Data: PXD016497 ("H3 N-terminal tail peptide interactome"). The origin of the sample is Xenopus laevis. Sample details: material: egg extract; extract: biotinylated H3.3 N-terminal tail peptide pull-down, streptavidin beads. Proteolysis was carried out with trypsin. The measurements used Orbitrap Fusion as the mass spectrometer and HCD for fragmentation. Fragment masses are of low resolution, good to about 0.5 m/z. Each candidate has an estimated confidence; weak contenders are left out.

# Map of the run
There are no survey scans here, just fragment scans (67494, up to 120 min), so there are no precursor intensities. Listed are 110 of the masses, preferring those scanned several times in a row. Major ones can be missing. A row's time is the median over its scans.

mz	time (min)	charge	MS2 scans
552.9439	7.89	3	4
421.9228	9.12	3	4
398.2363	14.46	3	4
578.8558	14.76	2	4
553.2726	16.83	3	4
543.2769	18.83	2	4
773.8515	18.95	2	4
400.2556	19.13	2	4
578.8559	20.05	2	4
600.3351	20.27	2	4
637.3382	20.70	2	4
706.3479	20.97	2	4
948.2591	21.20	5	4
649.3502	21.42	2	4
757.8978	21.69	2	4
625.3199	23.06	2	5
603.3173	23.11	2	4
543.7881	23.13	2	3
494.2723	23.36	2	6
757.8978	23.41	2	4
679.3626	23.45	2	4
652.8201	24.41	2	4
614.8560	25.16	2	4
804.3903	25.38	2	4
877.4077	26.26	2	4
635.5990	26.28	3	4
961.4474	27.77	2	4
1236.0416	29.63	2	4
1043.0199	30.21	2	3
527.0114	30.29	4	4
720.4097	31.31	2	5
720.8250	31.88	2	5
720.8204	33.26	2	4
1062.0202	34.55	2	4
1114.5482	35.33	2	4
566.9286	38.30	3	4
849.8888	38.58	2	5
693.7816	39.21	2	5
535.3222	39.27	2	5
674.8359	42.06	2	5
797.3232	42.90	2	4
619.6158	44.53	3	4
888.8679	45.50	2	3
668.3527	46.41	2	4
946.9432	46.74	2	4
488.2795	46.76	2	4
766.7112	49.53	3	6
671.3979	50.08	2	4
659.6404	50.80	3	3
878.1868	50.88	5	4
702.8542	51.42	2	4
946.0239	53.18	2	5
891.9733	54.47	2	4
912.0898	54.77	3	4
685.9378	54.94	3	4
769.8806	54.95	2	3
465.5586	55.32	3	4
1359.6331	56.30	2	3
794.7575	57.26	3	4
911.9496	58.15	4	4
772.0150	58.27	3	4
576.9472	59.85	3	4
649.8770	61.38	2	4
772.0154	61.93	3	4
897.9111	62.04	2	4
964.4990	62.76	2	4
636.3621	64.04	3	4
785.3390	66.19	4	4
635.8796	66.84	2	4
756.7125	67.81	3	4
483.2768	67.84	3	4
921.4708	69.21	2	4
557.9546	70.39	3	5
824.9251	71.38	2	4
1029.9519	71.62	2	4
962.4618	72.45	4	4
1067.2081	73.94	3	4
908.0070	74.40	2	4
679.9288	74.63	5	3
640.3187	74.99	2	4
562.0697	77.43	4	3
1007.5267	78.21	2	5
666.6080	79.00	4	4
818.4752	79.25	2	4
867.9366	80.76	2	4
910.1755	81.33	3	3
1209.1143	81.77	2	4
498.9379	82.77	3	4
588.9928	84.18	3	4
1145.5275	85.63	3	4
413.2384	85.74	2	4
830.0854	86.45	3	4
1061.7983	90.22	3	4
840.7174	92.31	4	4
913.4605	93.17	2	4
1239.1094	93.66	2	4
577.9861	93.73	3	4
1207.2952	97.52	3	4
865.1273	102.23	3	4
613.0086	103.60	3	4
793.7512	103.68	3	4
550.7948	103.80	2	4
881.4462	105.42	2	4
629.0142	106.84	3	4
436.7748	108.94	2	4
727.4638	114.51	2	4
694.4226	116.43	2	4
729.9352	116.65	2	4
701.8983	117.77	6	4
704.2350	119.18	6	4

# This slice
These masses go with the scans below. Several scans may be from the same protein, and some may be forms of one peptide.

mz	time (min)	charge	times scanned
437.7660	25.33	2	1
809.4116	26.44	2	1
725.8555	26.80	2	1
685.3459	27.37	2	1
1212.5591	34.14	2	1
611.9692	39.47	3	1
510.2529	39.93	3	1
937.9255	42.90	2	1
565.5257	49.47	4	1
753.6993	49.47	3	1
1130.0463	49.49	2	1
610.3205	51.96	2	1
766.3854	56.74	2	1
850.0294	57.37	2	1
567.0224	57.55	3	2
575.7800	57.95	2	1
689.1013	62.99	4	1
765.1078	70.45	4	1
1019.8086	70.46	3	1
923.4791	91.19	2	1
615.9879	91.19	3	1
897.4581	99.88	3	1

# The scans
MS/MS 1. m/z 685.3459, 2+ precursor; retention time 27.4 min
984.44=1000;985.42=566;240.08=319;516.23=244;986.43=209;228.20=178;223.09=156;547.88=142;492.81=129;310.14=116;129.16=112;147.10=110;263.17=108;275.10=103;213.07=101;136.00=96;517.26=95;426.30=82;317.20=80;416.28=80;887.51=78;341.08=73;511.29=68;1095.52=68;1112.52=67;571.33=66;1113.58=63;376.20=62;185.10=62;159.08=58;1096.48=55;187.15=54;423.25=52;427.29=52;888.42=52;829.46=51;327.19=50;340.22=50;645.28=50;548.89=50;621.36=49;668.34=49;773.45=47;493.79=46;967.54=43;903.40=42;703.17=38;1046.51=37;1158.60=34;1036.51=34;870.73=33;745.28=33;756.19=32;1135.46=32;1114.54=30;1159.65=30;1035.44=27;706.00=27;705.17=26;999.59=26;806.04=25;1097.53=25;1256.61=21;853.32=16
Interpretation: ASVQPNQEPFPR (confidence 0.99)
Annotated peaks:
516.23: y4
645.28: y5 +E
773.45: y6 +Q
887.51: y7 +N
984.44: y8 +P
492.81: y8^2
1112.52: y9 +Q
159.08: b2 +AS
967.54: y8-NH3
1095.52: y9-NH3
547.88: y9-H2O^2
240.08: b3-H2O
517.26: y4+i
888.42: y7+i
985.42: y8+i
1096.48: y9-NH3+i

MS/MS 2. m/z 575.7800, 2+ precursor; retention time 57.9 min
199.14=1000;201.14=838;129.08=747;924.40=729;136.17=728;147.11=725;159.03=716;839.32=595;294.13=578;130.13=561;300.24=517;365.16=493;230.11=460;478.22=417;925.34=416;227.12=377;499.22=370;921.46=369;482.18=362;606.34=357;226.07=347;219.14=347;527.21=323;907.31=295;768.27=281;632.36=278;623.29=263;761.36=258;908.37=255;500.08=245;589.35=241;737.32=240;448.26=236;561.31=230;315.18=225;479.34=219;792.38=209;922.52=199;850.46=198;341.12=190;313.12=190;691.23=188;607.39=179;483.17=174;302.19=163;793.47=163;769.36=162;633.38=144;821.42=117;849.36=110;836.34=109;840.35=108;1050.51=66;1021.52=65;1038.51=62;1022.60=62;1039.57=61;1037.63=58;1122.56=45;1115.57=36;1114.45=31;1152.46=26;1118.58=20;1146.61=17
Interpretation: ENDWQLAFK (confidence 0.99)
Annotated peaks:
147.11: y1 +K
294.13: y2 +F
365.16: y3 +A
478.22: y4 +L
606.34: y5 +Q
792.38: y6 +W
907.31: y7 +D
1021.52: y8 +N
129.08: y1-H2O
589.35: y5-NH3
226.07: b2-H2O
341.12: b3-H2O
768.27: b6-H2O
839.32: b7-H2O
159.03: imm(W)
607.39: y5+i
769.36: b6-H2O+i

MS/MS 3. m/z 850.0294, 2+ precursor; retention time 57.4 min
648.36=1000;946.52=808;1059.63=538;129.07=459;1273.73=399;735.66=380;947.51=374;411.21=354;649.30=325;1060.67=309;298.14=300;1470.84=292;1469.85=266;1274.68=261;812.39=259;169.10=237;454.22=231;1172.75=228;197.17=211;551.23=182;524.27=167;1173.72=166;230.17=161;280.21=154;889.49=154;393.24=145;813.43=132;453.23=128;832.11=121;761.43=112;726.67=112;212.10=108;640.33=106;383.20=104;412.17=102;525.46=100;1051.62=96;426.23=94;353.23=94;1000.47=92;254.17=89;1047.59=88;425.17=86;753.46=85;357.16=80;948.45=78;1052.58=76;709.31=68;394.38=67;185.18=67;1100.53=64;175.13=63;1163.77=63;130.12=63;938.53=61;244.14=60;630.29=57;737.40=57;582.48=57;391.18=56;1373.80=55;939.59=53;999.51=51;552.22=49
Interpretation: TKPVTIIGGALPPPPIK (confidence 0.99)
Annotated peaks:
357.16: y3 +PIK
454.22: y4 +P
551.23: y5 +P
648.36: y6 +P
761.43: y7 +L
889.49: y9 +GA
946.52: y10 +G
1059.63: y11 +I
1172.75: y12 +I
1273.73: y13 +T
1469.85: y15 +PV
735.66: y15^2
230.17: b2 +TK
426.23: b4 +PV
640.33: b6 +TI
753.46: b7 +I
938.53: b10 +GGA
1051.62: b11 +L
129.07: y1-H2O
630.29: y6-H2O
212.10: b2-H2O
552.22: y5+i
649.30: y6+i
947.51: y10+i
1052.58: b11+i
1060.67: y11+i
1173.72: y12+i
1274.68: y13+i
1470.84: y15+i

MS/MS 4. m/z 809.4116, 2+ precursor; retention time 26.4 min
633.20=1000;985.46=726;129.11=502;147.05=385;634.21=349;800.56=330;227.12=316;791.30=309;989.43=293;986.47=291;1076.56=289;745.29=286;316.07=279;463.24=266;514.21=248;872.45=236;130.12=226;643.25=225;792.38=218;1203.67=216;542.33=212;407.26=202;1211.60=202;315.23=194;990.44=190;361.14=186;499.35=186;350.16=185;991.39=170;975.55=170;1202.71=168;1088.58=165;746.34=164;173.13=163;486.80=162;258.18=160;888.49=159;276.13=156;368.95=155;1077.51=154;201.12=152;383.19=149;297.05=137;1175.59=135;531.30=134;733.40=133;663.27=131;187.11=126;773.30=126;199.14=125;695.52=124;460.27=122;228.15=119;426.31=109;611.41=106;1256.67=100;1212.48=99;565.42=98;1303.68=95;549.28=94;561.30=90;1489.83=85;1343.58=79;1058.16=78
Interpretation: KGEQVTSAALPEMEK (confidence 0.99)
Annotated peaks:
147.05: y1 +K
276.13: y2 +E
407.26: y3 +M
633.20: y5 +PE
888.49: y8 +AAL
975.55: y9 +S
1076.56: y10 +T
1175.59: y11 +V
1303.68: y12 +Q
1489.83: y14 +GE
745.29: y14^2
315.23: b3 +KGE
542.33: b5 +QV
643.25: b6 +T
872.45: b9 +SAA
985.46: b10 +L
1211.60: b12 +PE
129.11: y1-H2O
258.18: y2-H2O
297.05: b3-H2O
426.31: b4-NH3
514.21: a5
800.56: precursor-H2O^2
634.21: y5+i
986.47: b10+i
1077.51: y10+i
1212.48: b12+i

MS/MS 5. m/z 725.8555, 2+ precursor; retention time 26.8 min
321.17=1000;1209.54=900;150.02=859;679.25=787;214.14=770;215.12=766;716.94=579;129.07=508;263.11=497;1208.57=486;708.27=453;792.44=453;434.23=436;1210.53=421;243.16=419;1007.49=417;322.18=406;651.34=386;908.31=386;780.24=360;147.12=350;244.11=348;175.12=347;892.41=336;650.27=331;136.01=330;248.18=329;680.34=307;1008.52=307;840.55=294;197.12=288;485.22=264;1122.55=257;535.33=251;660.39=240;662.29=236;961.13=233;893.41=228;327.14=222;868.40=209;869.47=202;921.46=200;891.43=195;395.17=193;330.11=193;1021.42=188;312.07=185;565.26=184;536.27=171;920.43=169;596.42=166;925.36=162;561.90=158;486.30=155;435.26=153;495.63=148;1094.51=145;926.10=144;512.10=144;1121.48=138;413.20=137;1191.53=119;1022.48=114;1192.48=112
Interpretation: LESNSQIGHYFR (confidence 0.99)
Annotated peaks:
175.12: y1 +R
485.22: y3 +YF
679.25: y5 +GH
792.44: y6 +I
920.43: y7 +Q
1007.49: y8 +S
1121.48: y9 +N
1208.57: y10 +S
243.16: b2 +LE
330.11: b3 +S
565.26: b10^2
662.29: y5-NH3
1191.53: y10-NH3
660.39: y11-H2O^2
312.07: b3-H2O
716.94: precursor-H2O^2
136.01: imm(Y)
680.34: y5+i
1008.52: y8+i
1192.48: y10-NH3+i

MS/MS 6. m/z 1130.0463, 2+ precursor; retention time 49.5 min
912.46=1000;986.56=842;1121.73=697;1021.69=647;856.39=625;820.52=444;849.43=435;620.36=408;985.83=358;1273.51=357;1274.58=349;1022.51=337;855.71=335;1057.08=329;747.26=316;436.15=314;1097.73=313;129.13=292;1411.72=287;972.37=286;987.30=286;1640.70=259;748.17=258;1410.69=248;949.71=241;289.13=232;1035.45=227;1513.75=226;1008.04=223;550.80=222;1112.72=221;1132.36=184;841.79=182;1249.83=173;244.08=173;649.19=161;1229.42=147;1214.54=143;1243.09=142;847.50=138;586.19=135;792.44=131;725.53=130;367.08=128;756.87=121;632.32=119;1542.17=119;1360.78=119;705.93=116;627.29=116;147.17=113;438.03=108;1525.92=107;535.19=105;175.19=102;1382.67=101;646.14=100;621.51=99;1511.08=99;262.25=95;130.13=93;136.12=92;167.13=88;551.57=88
Interpretation: VFDRNDYYTVHGGDALFAAK (confidence 0.99)
Annotated peaks:
147.17: y1 +K
289.13: y3 +AA
436.15: y4 +F
620.36: y6 +AL
792.44: y8 +GD
849.43: y9 +G
986.56: y10 +H
756.87: y14^2
949.71: y17^2 +RND
632.32: b5
747.26: b6 +D
1273.51: b10
1410.69: b11 +H
705.93: b11^2
820.52: b14^2 +GGD
912.46: b16^2 +AL
1021.69: b18^2 +FA
1057.08: b19^2 +A
129.13: y1-H2O
1382.67: a11
136.12: imm(Y)
621.51: y6+i
1274.58: b10+i

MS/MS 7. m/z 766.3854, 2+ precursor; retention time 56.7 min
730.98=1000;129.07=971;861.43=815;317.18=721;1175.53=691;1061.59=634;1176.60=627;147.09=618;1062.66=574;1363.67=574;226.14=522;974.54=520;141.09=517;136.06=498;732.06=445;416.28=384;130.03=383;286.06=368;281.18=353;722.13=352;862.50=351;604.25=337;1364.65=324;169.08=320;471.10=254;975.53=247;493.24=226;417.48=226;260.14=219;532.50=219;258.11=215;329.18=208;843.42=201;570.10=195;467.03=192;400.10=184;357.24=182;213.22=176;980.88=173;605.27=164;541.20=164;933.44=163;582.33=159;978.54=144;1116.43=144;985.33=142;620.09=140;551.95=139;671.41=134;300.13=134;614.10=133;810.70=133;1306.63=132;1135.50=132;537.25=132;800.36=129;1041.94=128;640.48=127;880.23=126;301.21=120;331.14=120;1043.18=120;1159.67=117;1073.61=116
Interpretation: APGMNSIEQGMVGLK (confidence 0.99)
Annotated peaks:
147.09: y1 +K
260.14: y2 +L
317.18: y3 +G
416.28: y4 +V
604.25: y6 +GM
861.43: y8 +EQ
974.54: y9 +I
1061.59: y10 +S
1175.53: y11 +N
1306.63: y12 +M
1363.67: y13 +G
730.98: y14^2 +P
169.08: b2 +AP
226.14: b3 +G
357.24: b4 +M
471.10: b5 +N
671.41: b7 +SI
800.36: b8 +E
985.33: b10 +QG
1116.43: b11 +M
129.07: y1-H2O
300.13: y3-NH3
843.42: y8-H2O
541.20: b6-NH3
141.09: a2
329.18: a4
605.27: y6+i
862.50: y8+i
975.53: y9+i
1176.60: y11+i
1364.65: y13+i

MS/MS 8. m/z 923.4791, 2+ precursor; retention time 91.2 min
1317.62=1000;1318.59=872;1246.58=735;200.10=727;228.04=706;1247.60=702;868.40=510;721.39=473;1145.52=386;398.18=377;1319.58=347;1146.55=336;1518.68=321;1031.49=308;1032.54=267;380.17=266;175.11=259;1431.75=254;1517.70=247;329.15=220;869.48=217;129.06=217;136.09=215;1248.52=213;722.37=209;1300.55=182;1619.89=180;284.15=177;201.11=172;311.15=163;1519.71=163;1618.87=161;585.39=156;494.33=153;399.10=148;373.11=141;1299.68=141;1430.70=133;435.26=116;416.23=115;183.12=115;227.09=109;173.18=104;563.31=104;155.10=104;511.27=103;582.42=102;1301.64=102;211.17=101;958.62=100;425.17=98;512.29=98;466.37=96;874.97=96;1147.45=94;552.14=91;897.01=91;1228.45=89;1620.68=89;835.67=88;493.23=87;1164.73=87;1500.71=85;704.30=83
Interpretation: NLTSIATNYFGTQFLR (confidence 0.99)
Annotated peaks:
175.11: y1 +R
435.26: y3 +FL
563.31: y4 +Q
721.39: y6 +GT
868.40: y7 +F
1031.49: y8 +Y
1145.52: y9 +N
1246.58: y10 +T
1317.62: y11 +A
1430.70: y12 +I
1517.70: y13 +S
1618.87: y14 +T
228.04: b2 +NL
329.15: b3 +T
416.23: b4 +S
704.30: y6-NH3
1299.68: y11-H2O
1300.55: y11-NH3
1500.71: y13-NH3
211.17: b2-NH3
311.15: b3-H2O
398.18: b4-H2O
511.27: b5-H2O
582.42: b6-H2O
200.10: a2
136.09: imm(Y)
722.37: y6+i
869.48: y7+i
1146.55: y9+i
1247.60: y10+i
1301.64: y11-NH3+i
1318.59: y11+i
1619.89: y14+i

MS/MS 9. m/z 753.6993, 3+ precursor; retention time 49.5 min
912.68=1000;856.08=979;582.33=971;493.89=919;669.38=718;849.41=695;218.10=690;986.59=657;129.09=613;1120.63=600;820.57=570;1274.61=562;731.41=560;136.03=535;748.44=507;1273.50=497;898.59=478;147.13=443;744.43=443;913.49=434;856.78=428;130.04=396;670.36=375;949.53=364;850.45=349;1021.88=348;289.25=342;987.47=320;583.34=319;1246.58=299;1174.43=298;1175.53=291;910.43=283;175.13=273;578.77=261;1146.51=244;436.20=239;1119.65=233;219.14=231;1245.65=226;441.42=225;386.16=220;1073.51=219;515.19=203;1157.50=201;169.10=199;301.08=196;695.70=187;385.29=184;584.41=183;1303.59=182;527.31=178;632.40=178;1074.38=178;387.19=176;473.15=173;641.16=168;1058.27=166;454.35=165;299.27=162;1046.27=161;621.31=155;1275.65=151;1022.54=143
The same neutral mass as scan 6, in a different charge state and at about the same time. Recurring here: scan 6's b14^2, b16^2, b18^2, y1, y3, y4, y9 and y17^2.
Interpretation: VFDRNDYYTVHGGDALFAAK (confidence 0.99)
Annotated peaks:
147.13: y1 +K
218.10: y2 +A
289.25: y3 +A
436.20: y4 +F
849.41: y9
493.89: y10^2 +H
949.53: y17^2
632.40: b5
910.43: b7 +DY
1073.51: b8 +Y
1174.43: b9 +T
1273.50: b10 +V
820.57: b14^2
856.08: b15^2 +A
912.68: b16^2 +L
1021.88: b18^2 +FA
129.09: y1-H2O
1157.50: b9-NH3
1146.51: a9
136.03: imm(Y)
850.45: y9+i
1074.38: b8+i

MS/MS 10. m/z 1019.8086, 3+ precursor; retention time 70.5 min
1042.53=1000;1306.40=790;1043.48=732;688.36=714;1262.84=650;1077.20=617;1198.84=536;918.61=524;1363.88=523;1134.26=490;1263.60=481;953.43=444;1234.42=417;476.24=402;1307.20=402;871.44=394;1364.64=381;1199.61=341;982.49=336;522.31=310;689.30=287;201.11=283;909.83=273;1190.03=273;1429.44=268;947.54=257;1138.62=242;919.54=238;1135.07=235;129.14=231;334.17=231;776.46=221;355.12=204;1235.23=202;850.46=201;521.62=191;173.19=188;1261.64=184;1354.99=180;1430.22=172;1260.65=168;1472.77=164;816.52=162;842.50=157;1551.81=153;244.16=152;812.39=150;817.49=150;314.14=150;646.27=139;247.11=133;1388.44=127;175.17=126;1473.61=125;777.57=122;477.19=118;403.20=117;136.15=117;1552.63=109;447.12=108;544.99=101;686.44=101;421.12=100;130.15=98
Interpretation: LSMDSGAENGFLHFYQSMPEKPDTTVR (confidence 0.99)
Annotated peaks:
175.17: y1 +R
476.24: y4 +TTV
688.36: y6 +PD
816.52: y7 +K
1042.53: y9 +PE
1260.65: y11 +SM
1388.44: y12 +Q
1551.81: y13 +Y
776.46: y13^2
918.61: y15^2 +HF
1077.20: y18^2 +GFL
1134.26: y19^2 +N
1198.84: y20^2 +E
1262.84: y22^2 +GA
1306.40: y23^2 +S
871.44: y23^3
1363.88: y24^2 +D
1429.44: y25^2 +M
953.43: y25^3
1472.77: y26^2 +S
982.49: y26^3
201.11: b2 +LS
447.12: b4 +MD
314.14: b3-H2O
173.19: a2
1234.42: y21^2 or b22^2
136.15: imm(Y)
477.19: y4+i
689.30: y6+i
1043.48: y9+i
1552.63: y13+i

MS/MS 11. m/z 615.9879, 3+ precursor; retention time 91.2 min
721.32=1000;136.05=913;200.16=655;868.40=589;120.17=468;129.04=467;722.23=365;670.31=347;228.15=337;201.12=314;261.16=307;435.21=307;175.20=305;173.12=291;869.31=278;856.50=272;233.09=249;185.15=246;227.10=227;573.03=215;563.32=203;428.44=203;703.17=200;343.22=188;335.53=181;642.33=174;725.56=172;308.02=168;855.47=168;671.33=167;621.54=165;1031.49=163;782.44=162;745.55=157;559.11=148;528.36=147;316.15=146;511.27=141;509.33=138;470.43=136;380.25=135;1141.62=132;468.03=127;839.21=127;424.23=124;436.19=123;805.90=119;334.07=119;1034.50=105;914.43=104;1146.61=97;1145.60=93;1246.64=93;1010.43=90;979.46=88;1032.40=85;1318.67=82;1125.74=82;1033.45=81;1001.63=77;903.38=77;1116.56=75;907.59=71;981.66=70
Same neutral mass as scan 8, in a different charge state and at about the same time. Recurring here: that scan's y1, y3, y4, y6, y7, y8, y9 and y10.
Interpretation: NLTSIATNYFGTQFLR (confidence 0.99)
Annotated peaks:
175.20: y1 +R
435.21: y3 +FL
563.32: y4 +Q
721.32: y6 +GT
868.40: y7 +F
1031.49: y8 +Y
1145.60: y9 +N
1246.64: y10 +T
228.15: b2 +NL
642.33: b12^2
511.27: b5-H2O
200.16: a2
120.17: imm(F)
136.05: imm(Y)
436.19: y3+i
722.23: y6+i
869.31: y7+i
1032.40: y8+i

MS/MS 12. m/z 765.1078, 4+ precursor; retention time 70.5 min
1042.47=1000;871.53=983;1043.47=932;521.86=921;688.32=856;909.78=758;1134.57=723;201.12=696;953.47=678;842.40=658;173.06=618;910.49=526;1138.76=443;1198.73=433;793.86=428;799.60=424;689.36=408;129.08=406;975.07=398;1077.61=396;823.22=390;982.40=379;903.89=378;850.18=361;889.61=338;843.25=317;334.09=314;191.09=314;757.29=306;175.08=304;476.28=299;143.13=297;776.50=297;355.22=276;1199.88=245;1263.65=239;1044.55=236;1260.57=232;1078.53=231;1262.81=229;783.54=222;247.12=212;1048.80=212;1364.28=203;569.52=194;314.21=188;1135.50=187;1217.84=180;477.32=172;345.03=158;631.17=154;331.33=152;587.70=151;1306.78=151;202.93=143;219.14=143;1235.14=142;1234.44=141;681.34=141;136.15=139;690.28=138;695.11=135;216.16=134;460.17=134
The same neutral mass as scan 10, at another charge and at about the same time. Recurring here: that scan's y6, y9, y11, y13^2, y20^2, y22^2, y25^3 and y26^3.
Interpretation: LSMDSGAENGFLHFYQSMPEKPDTTVR (confidence 0.99)
Annotated peaks:
175.08: y1 +R
476.28: y4 +TTV
688.32: y6 +PD
1042.47: y9 +PEK
521.86: y9^2
1260.57: y11 +SM
695.11: y12^2 +Q
776.50: y13^2 +Y
850.18: y14^2 +F
975.07: y16^2 +LH
1048.80: y17^2 +F
1198.73: y20^2 +ENG
799.60: y20^3
1262.81: y22^2 +GA
842.40: y22^3
953.47: y25^3 +MDS
982.40: y26^3 +S
201.12: b2 +LS
314.21: b3-H2O
173.06: a2
823.22: y21^3 or b22^3
1234.44: y21^2 or b22^2
136.15: imm(Y)
689.36: y6+i

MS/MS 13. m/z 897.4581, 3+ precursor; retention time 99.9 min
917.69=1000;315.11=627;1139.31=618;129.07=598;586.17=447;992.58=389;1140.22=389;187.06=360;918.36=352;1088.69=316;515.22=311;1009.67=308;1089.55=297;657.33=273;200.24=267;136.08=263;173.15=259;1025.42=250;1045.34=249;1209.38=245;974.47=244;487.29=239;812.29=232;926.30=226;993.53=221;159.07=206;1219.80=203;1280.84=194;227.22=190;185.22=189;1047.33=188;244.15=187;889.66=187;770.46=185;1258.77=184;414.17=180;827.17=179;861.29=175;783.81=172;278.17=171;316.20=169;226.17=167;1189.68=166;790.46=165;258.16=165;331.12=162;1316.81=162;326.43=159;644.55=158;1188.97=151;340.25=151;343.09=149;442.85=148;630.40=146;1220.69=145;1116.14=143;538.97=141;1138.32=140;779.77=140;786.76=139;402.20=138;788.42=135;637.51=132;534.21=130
Interpretation: GEQVTSAALPEMEKQVAMSALAAVMK (confidence 0.99)
Annotated peaks:
278.17: y2 +MK
790.46: y8
992.58: y10 +AM
1219.80: y12 +QV
917.69: y17^2
1009.67: y19^2 +AL
1045.34: y20^2 +A
1088.69: y21^2 +S
1139.31: y22^2 +T
1188.97: y23^2 +V
187.06: b2 +GE
315.11: b3 +Q
414.17: b4 +V
515.22: b5 +T
129.07: y1-H2O
159.07: a2
974.47: y10-H2O or y18^2
993.53: y10+i
1220.69: y12+i

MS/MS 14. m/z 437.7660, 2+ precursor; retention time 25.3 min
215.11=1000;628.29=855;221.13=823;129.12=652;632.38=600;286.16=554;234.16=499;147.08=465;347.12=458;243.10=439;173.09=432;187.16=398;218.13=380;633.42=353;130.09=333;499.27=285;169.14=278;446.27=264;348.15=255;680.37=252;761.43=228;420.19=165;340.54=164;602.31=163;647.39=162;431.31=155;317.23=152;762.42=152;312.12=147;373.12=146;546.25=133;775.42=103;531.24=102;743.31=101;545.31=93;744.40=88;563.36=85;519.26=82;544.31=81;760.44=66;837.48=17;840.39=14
Interpretation: LESVVLSK (confidence 0.99)
Annotated peaks:
147.08: y1 +K
234.16: y2 +S
347.12: y3 +L
446.27: y4 +V
545.31: y5 +V
632.38: y6 +S
761.43: y7 +E
243.10: b2 +LE
129.12: y1-H2O
312.12: b3-H2O
215.11: a2

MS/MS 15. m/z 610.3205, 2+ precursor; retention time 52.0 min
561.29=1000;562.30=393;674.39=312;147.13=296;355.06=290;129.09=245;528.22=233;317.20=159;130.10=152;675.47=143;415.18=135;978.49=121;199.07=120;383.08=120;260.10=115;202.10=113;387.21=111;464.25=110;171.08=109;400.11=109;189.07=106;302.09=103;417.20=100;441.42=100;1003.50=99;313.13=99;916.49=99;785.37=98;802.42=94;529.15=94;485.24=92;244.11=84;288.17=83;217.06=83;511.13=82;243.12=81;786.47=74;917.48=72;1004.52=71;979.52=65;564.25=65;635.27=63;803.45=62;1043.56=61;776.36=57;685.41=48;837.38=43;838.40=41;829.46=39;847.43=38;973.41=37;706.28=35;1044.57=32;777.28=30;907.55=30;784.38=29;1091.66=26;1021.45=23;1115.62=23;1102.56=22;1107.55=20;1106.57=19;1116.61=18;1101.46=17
Interpretation: ESSNQLPFGLK (confidence 0.99)
Annotated peaks:
147.13: y1 +K
260.10: y2 +L
317.20: y3 +G
464.25: y4 +F
561.29: y5 +P
674.39: y6 +L
802.42: y7 +Q
916.49: y8 +N
1003.50: y9 +S
217.06: b2 +ES
129.09: y1-H2O
243.12: y2-NH3
784.38: y7-H2O
785.37: y7-NH3
199.07: b2-H2O
400.11: b4-H2O
528.22: b5-H2O
189.07: a2
562.30: y5+i
675.47: y6+i
803.45: y7+i
917.48: y8+i
1004.52: y9+i

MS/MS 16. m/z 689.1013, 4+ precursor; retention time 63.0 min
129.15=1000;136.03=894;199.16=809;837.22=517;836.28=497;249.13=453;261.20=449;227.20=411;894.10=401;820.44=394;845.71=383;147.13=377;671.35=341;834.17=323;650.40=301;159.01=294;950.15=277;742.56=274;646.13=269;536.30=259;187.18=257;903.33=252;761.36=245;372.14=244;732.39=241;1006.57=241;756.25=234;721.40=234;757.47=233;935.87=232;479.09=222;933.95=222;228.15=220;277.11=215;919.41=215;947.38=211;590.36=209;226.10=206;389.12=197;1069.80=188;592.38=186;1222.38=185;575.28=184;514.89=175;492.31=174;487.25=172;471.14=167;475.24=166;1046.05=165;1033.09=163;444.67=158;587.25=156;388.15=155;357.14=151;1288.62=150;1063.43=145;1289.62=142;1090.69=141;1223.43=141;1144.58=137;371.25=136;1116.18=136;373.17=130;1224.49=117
Interpretation: LLGYNKEELDNKISDALGENFQNK selected as M+1 (confidence 0.99)
Annotated peaks:
147.13: y1 +K
261.20: y2 +N
389.12: y3 +Q
536.30: y4 +F
650.40: y5 +N
836.28: y7 +GE
475.24: y8^2 +L
732.39: y13^2
903.33: y16^2 +LDN
227.20: b2 +LL
947.38: b8
129.15: y1-H2O
371.25: y3-H2O
761.36: y6-H2O
1144.58: y20-H2O^2
671.35: b6-H2O
950.15: b17-H2O^2
199.16: a2
136.03: imm(Y)

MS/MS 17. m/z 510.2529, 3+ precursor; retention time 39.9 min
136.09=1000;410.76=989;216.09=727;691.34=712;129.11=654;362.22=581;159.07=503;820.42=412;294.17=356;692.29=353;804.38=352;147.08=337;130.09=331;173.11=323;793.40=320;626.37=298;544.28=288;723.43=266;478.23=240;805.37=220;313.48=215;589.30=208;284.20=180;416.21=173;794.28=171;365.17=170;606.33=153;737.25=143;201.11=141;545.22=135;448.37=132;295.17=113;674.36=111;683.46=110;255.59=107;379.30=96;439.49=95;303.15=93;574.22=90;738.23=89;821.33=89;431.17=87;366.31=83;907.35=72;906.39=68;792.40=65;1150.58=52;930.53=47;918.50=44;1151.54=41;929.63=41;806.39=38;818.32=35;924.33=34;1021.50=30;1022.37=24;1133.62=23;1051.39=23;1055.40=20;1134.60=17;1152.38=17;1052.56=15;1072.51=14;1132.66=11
Compared with scan 2, the neutral mass is about 378.19 Da heavier. Shared peaks include scan 2's y1, y2, y3, y4, y5, y6, y7 and y8.
Interpretation: YSKENDWQLAFK (confidence 0.99)
Annotated peaks:
147.08: y1 +K
294.17: y2 +F
365.17: y3 +A
478.23: y4 +L
606.33: y5 +Q
792.40: y6 +W
907.35: y7 +D
1021.50: y8 +N
1150.58: y9 +E
379.30: b3 +YSK
737.25: b6 +END
1051.39: b8 +WQ
129.11: y1-H2O
589.30: y5-NH3
1133.62: y9-NH3
674.36: y11-H2O^2
362.22: b3-NH3
906.39: b7-NH3
574.22: b9-NH3^2 or b9-H2O^2
136.09: imm(Y)
159.07: imm(W)
738.23: b6+i
1022.37: y8+i
1052.56: b8+i
1134.60: y9-NH3+i
1151.54: y9+i

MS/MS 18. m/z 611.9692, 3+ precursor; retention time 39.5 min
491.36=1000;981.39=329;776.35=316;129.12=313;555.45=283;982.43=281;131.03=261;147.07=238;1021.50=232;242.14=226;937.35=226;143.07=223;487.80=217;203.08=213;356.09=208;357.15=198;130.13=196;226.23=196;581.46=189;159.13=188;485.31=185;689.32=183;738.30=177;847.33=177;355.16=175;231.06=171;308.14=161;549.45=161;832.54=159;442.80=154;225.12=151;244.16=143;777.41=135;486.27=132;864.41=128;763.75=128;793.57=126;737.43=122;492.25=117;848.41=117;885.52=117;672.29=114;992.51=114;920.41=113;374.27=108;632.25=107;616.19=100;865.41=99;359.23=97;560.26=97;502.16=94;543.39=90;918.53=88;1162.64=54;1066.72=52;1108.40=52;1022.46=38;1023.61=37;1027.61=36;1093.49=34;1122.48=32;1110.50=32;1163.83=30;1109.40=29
Interpretation: AVHSYNPKDFDWNLK (confidence 0.99)
Annotated peaks:
147.07: y1 +K
374.27: y3 +NL
560.26: y4 +W
937.35: y7 +DFD
1162.64: y9 +PK
763.75: y12^2 +SYN
832.54: y13^2 +H
555.45: y13^3
308.14: b3 +AVH
672.29: b6 +SYN
487.80: b12^3
129.12: y1-H2O
242.14: y2-H2O
543.39: y4-NH3
143.07: a2
356.09: y8^3 or y3-H2O
159.13: imm(W)
1163.83: y9+i

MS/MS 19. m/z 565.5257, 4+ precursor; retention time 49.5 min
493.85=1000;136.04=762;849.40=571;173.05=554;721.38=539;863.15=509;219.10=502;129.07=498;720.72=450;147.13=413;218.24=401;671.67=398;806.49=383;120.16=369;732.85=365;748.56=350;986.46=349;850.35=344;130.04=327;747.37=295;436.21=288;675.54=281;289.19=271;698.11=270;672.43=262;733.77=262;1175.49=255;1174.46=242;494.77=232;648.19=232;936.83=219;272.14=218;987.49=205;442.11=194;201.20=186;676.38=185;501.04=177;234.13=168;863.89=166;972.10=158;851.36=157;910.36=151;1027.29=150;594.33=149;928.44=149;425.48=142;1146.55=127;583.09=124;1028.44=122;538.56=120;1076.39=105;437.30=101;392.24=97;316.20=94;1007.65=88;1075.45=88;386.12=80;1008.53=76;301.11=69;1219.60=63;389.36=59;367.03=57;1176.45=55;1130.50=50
Same neutral mass as scan 9, in a different charge state and at about the same time. The peaks in common include scan 9's b7, b9, y1, y2, y3, y4, y9 and y10^2.
Interpretation: VFDRNDYYTVHGGDALFAAK (confidence 0.99)
Annotated peaks:
147.13: y1 +K
218.24: y2 +A
289.19: y3 +A
436.21: y4 +F
849.40: y9
425.48: y9^2
493.85: y10^2 +H
675.54: y13^2 +YTV
671.67: y18^3
720.72: y19^3 +F
747.37: b6
910.36: b7 +Y
1174.46: b9 +YT
129.07: y1-H2O
201.20: y2-NH3
272.14: y3-NH3
219.10: a2
1146.55: a9
120.16: imm(F)
136.04: imm(Y)
437.30: y4+i
850.35: y9+i

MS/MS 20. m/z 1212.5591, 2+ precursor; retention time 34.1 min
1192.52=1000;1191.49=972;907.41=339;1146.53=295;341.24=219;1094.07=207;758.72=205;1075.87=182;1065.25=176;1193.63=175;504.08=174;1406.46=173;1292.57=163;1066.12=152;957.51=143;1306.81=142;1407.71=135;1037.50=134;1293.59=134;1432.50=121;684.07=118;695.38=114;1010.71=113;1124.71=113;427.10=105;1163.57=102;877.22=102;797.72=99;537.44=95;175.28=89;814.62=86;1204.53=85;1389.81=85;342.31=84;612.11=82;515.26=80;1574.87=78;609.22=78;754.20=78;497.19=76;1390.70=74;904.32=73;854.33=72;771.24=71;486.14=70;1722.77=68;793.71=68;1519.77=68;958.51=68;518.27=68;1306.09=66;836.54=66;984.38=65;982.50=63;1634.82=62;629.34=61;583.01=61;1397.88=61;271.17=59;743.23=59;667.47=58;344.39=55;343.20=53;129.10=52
Interpretation: SSTPNSQSDLNTPGPSGTSASQFR selected as M+1 (confidence 0.90)
Annotated peaks:
537.44: y4
695.38: y6 +SA
1037.50: y10
1191.49: y12 +PG
1292.57: y13 +T
1406.46: y14 +N
1519.77: y15 +L
1634.82: y16 +D
904.32: b9
684.07: b7-H2O
771.24: b8-H2O
1204.53: a12
175.28: y1 or b2
1293.59: y13+i

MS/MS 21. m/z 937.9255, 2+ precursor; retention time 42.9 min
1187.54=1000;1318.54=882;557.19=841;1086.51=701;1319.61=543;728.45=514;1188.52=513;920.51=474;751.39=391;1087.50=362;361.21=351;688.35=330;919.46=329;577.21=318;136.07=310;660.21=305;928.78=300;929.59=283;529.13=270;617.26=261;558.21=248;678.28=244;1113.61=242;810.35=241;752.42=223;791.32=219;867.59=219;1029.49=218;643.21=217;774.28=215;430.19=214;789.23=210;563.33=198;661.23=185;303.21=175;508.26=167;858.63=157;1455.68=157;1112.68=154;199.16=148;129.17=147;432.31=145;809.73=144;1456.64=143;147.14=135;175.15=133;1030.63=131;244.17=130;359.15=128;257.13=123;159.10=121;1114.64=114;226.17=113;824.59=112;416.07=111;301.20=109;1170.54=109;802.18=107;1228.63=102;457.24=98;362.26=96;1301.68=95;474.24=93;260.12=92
Interpretation: (+42.01)-VDYHMTGGGGQLGQEQR (confidence 0.99)
Annotated peaks:
175.15: y1 +R
303.21: y2 +Q
432.31: y3 +E
617.26: y5 +GQ
1029.49: y10
1086.51: y11 +G
1187.54: y12 +T
1318.54: y13 +M
1455.68: y14 +H
728.45: y14^2
810.35: y15^2 +Y
867.59: y16^2 +D
257.13: b2 +(+42.01)-VD
557.19: b4 +YH
688.35: b5 +M
789.23: b6 +T
1170.54: y12-NH3
529.13: a4
660.21: a5 or y13^2
928.78: precursor-H2O^2
136.07: imm(Y)
558.21: b4+i
1030.63: y10+i
1087.50: y11+i
1188.52: y12+i
1319.61: y13+i
1456.64: y14+i

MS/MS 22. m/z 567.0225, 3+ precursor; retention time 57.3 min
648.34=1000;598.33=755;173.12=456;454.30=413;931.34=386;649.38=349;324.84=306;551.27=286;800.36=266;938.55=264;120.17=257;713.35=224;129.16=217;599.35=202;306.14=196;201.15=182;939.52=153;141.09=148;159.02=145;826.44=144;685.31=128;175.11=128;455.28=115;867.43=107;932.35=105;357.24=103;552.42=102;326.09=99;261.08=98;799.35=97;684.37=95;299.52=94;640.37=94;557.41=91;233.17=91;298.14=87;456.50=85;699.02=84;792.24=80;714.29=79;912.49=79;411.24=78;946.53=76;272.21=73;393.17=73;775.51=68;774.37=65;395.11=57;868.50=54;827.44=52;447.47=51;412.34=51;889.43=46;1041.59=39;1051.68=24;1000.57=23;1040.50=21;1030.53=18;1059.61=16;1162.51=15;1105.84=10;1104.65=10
The same neutral mass as scan 3, in a different charge state and at about the same time. Recurring here: scan 3's b11, y3, y4, y5, y6, y9, y10 and y11.
Interpretation: TKPVTIIGGALPPPPIK (confidence 0.99)
Annotated peaks:
357.24: y3 +PIK
454.30: y4 +P
551.27: y5 +P
648.34: y6 +P
324.84: y6^2
889.43: y9 +GAL
946.53: y10 +G
1059.61: y11 +I
799.35: y16^2
640.37: b6
867.43: b9 +IGG
938.55: b10 +A
1051.68: b11 +L
455.28: y4+i
552.42: y5+i
649.38: y6+i
868.50: b9+i
939.52: b10+i

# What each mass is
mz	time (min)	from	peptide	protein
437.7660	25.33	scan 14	LESVVLSK	msh2.L
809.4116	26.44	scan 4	KGEQVTSAALPEMEK	msh2.L
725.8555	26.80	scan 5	LESNSQIGHYFR	msh2.L
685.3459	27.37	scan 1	ASVQPNQEPFPR	sec31b.L
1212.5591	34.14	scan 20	SSTPNSQSDLNTPGPSGTSASQFR selected as M+1	esg1
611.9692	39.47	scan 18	AVHSYNPKDFDWNLK	ythdf1.S
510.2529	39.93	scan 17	YSKENDWQLAFK	msh2.L
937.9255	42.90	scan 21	(+42.01)-VDYHMTGGGGQLGQEQR	actn4.L
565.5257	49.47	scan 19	VFDRNDYYTVHGGDALFAAK	msh2.L
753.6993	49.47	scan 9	VFDRNDYYTVHGGDALFAAK	msh2.L
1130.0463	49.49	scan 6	VFDRNDYYTVHGGDALFAAK	msh2.L
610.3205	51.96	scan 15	ESSNQLPFGLK	sec31b.L
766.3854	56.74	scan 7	APGMNSIEQGMVGLK	ythdf1.S
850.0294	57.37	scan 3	TKPVTIIGGALPPPPIK	ythdf1.S
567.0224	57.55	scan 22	TKPVTIIGGALPPPPIK	ythdf1.S
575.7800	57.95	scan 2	ENDWQLAFK	msh2.L
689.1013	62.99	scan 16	LLGYNKEELDNKISDALGENFQNK selected as M+1	sec31b.L
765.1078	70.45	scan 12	LSMDSGAENGFLHFYQSMPEKPDTTVR	msh2.L
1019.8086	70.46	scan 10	LSMDSGAENGFLHFYQSMPEKPDTTVR	msh2.L
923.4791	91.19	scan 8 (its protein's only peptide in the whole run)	NLTSIATNYFGTQFLR	tvp23b.S (rests on one peptide)
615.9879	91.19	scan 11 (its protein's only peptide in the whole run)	NLTSIATNYFGTQFLR	tvp23b.S (rests on one peptide)
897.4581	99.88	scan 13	GEQVTSAALPEMEKQVAMSALAAVMK	msh2.L

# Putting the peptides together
- Scans 1, 15 and 16: 3 peptides of Protein transport protein Sec31A (sec31b.L, A0A8J1L4K5). These scans cover residues 412-423, 490-513 and 803-813 of its 1201 residues.
- Scans 2, 4, 5, 6, 9, 10, 12, 13, 14, 17 and 19: 8 peptides of DNA mismatch repair protein (msh2.L, A0A1L8G6D6). These scans cover residues 9-55, 74-81, 110-121, 248-274 and 512-523 of its 932 residues.
- Scans 3, 7, 18 and 22: 3 peptides of YTH domain-containing family protein (ythdf1.S, A0A974BTF5). These scans cover residues 190-204, 264-280 and 393-407 of its 579 residues.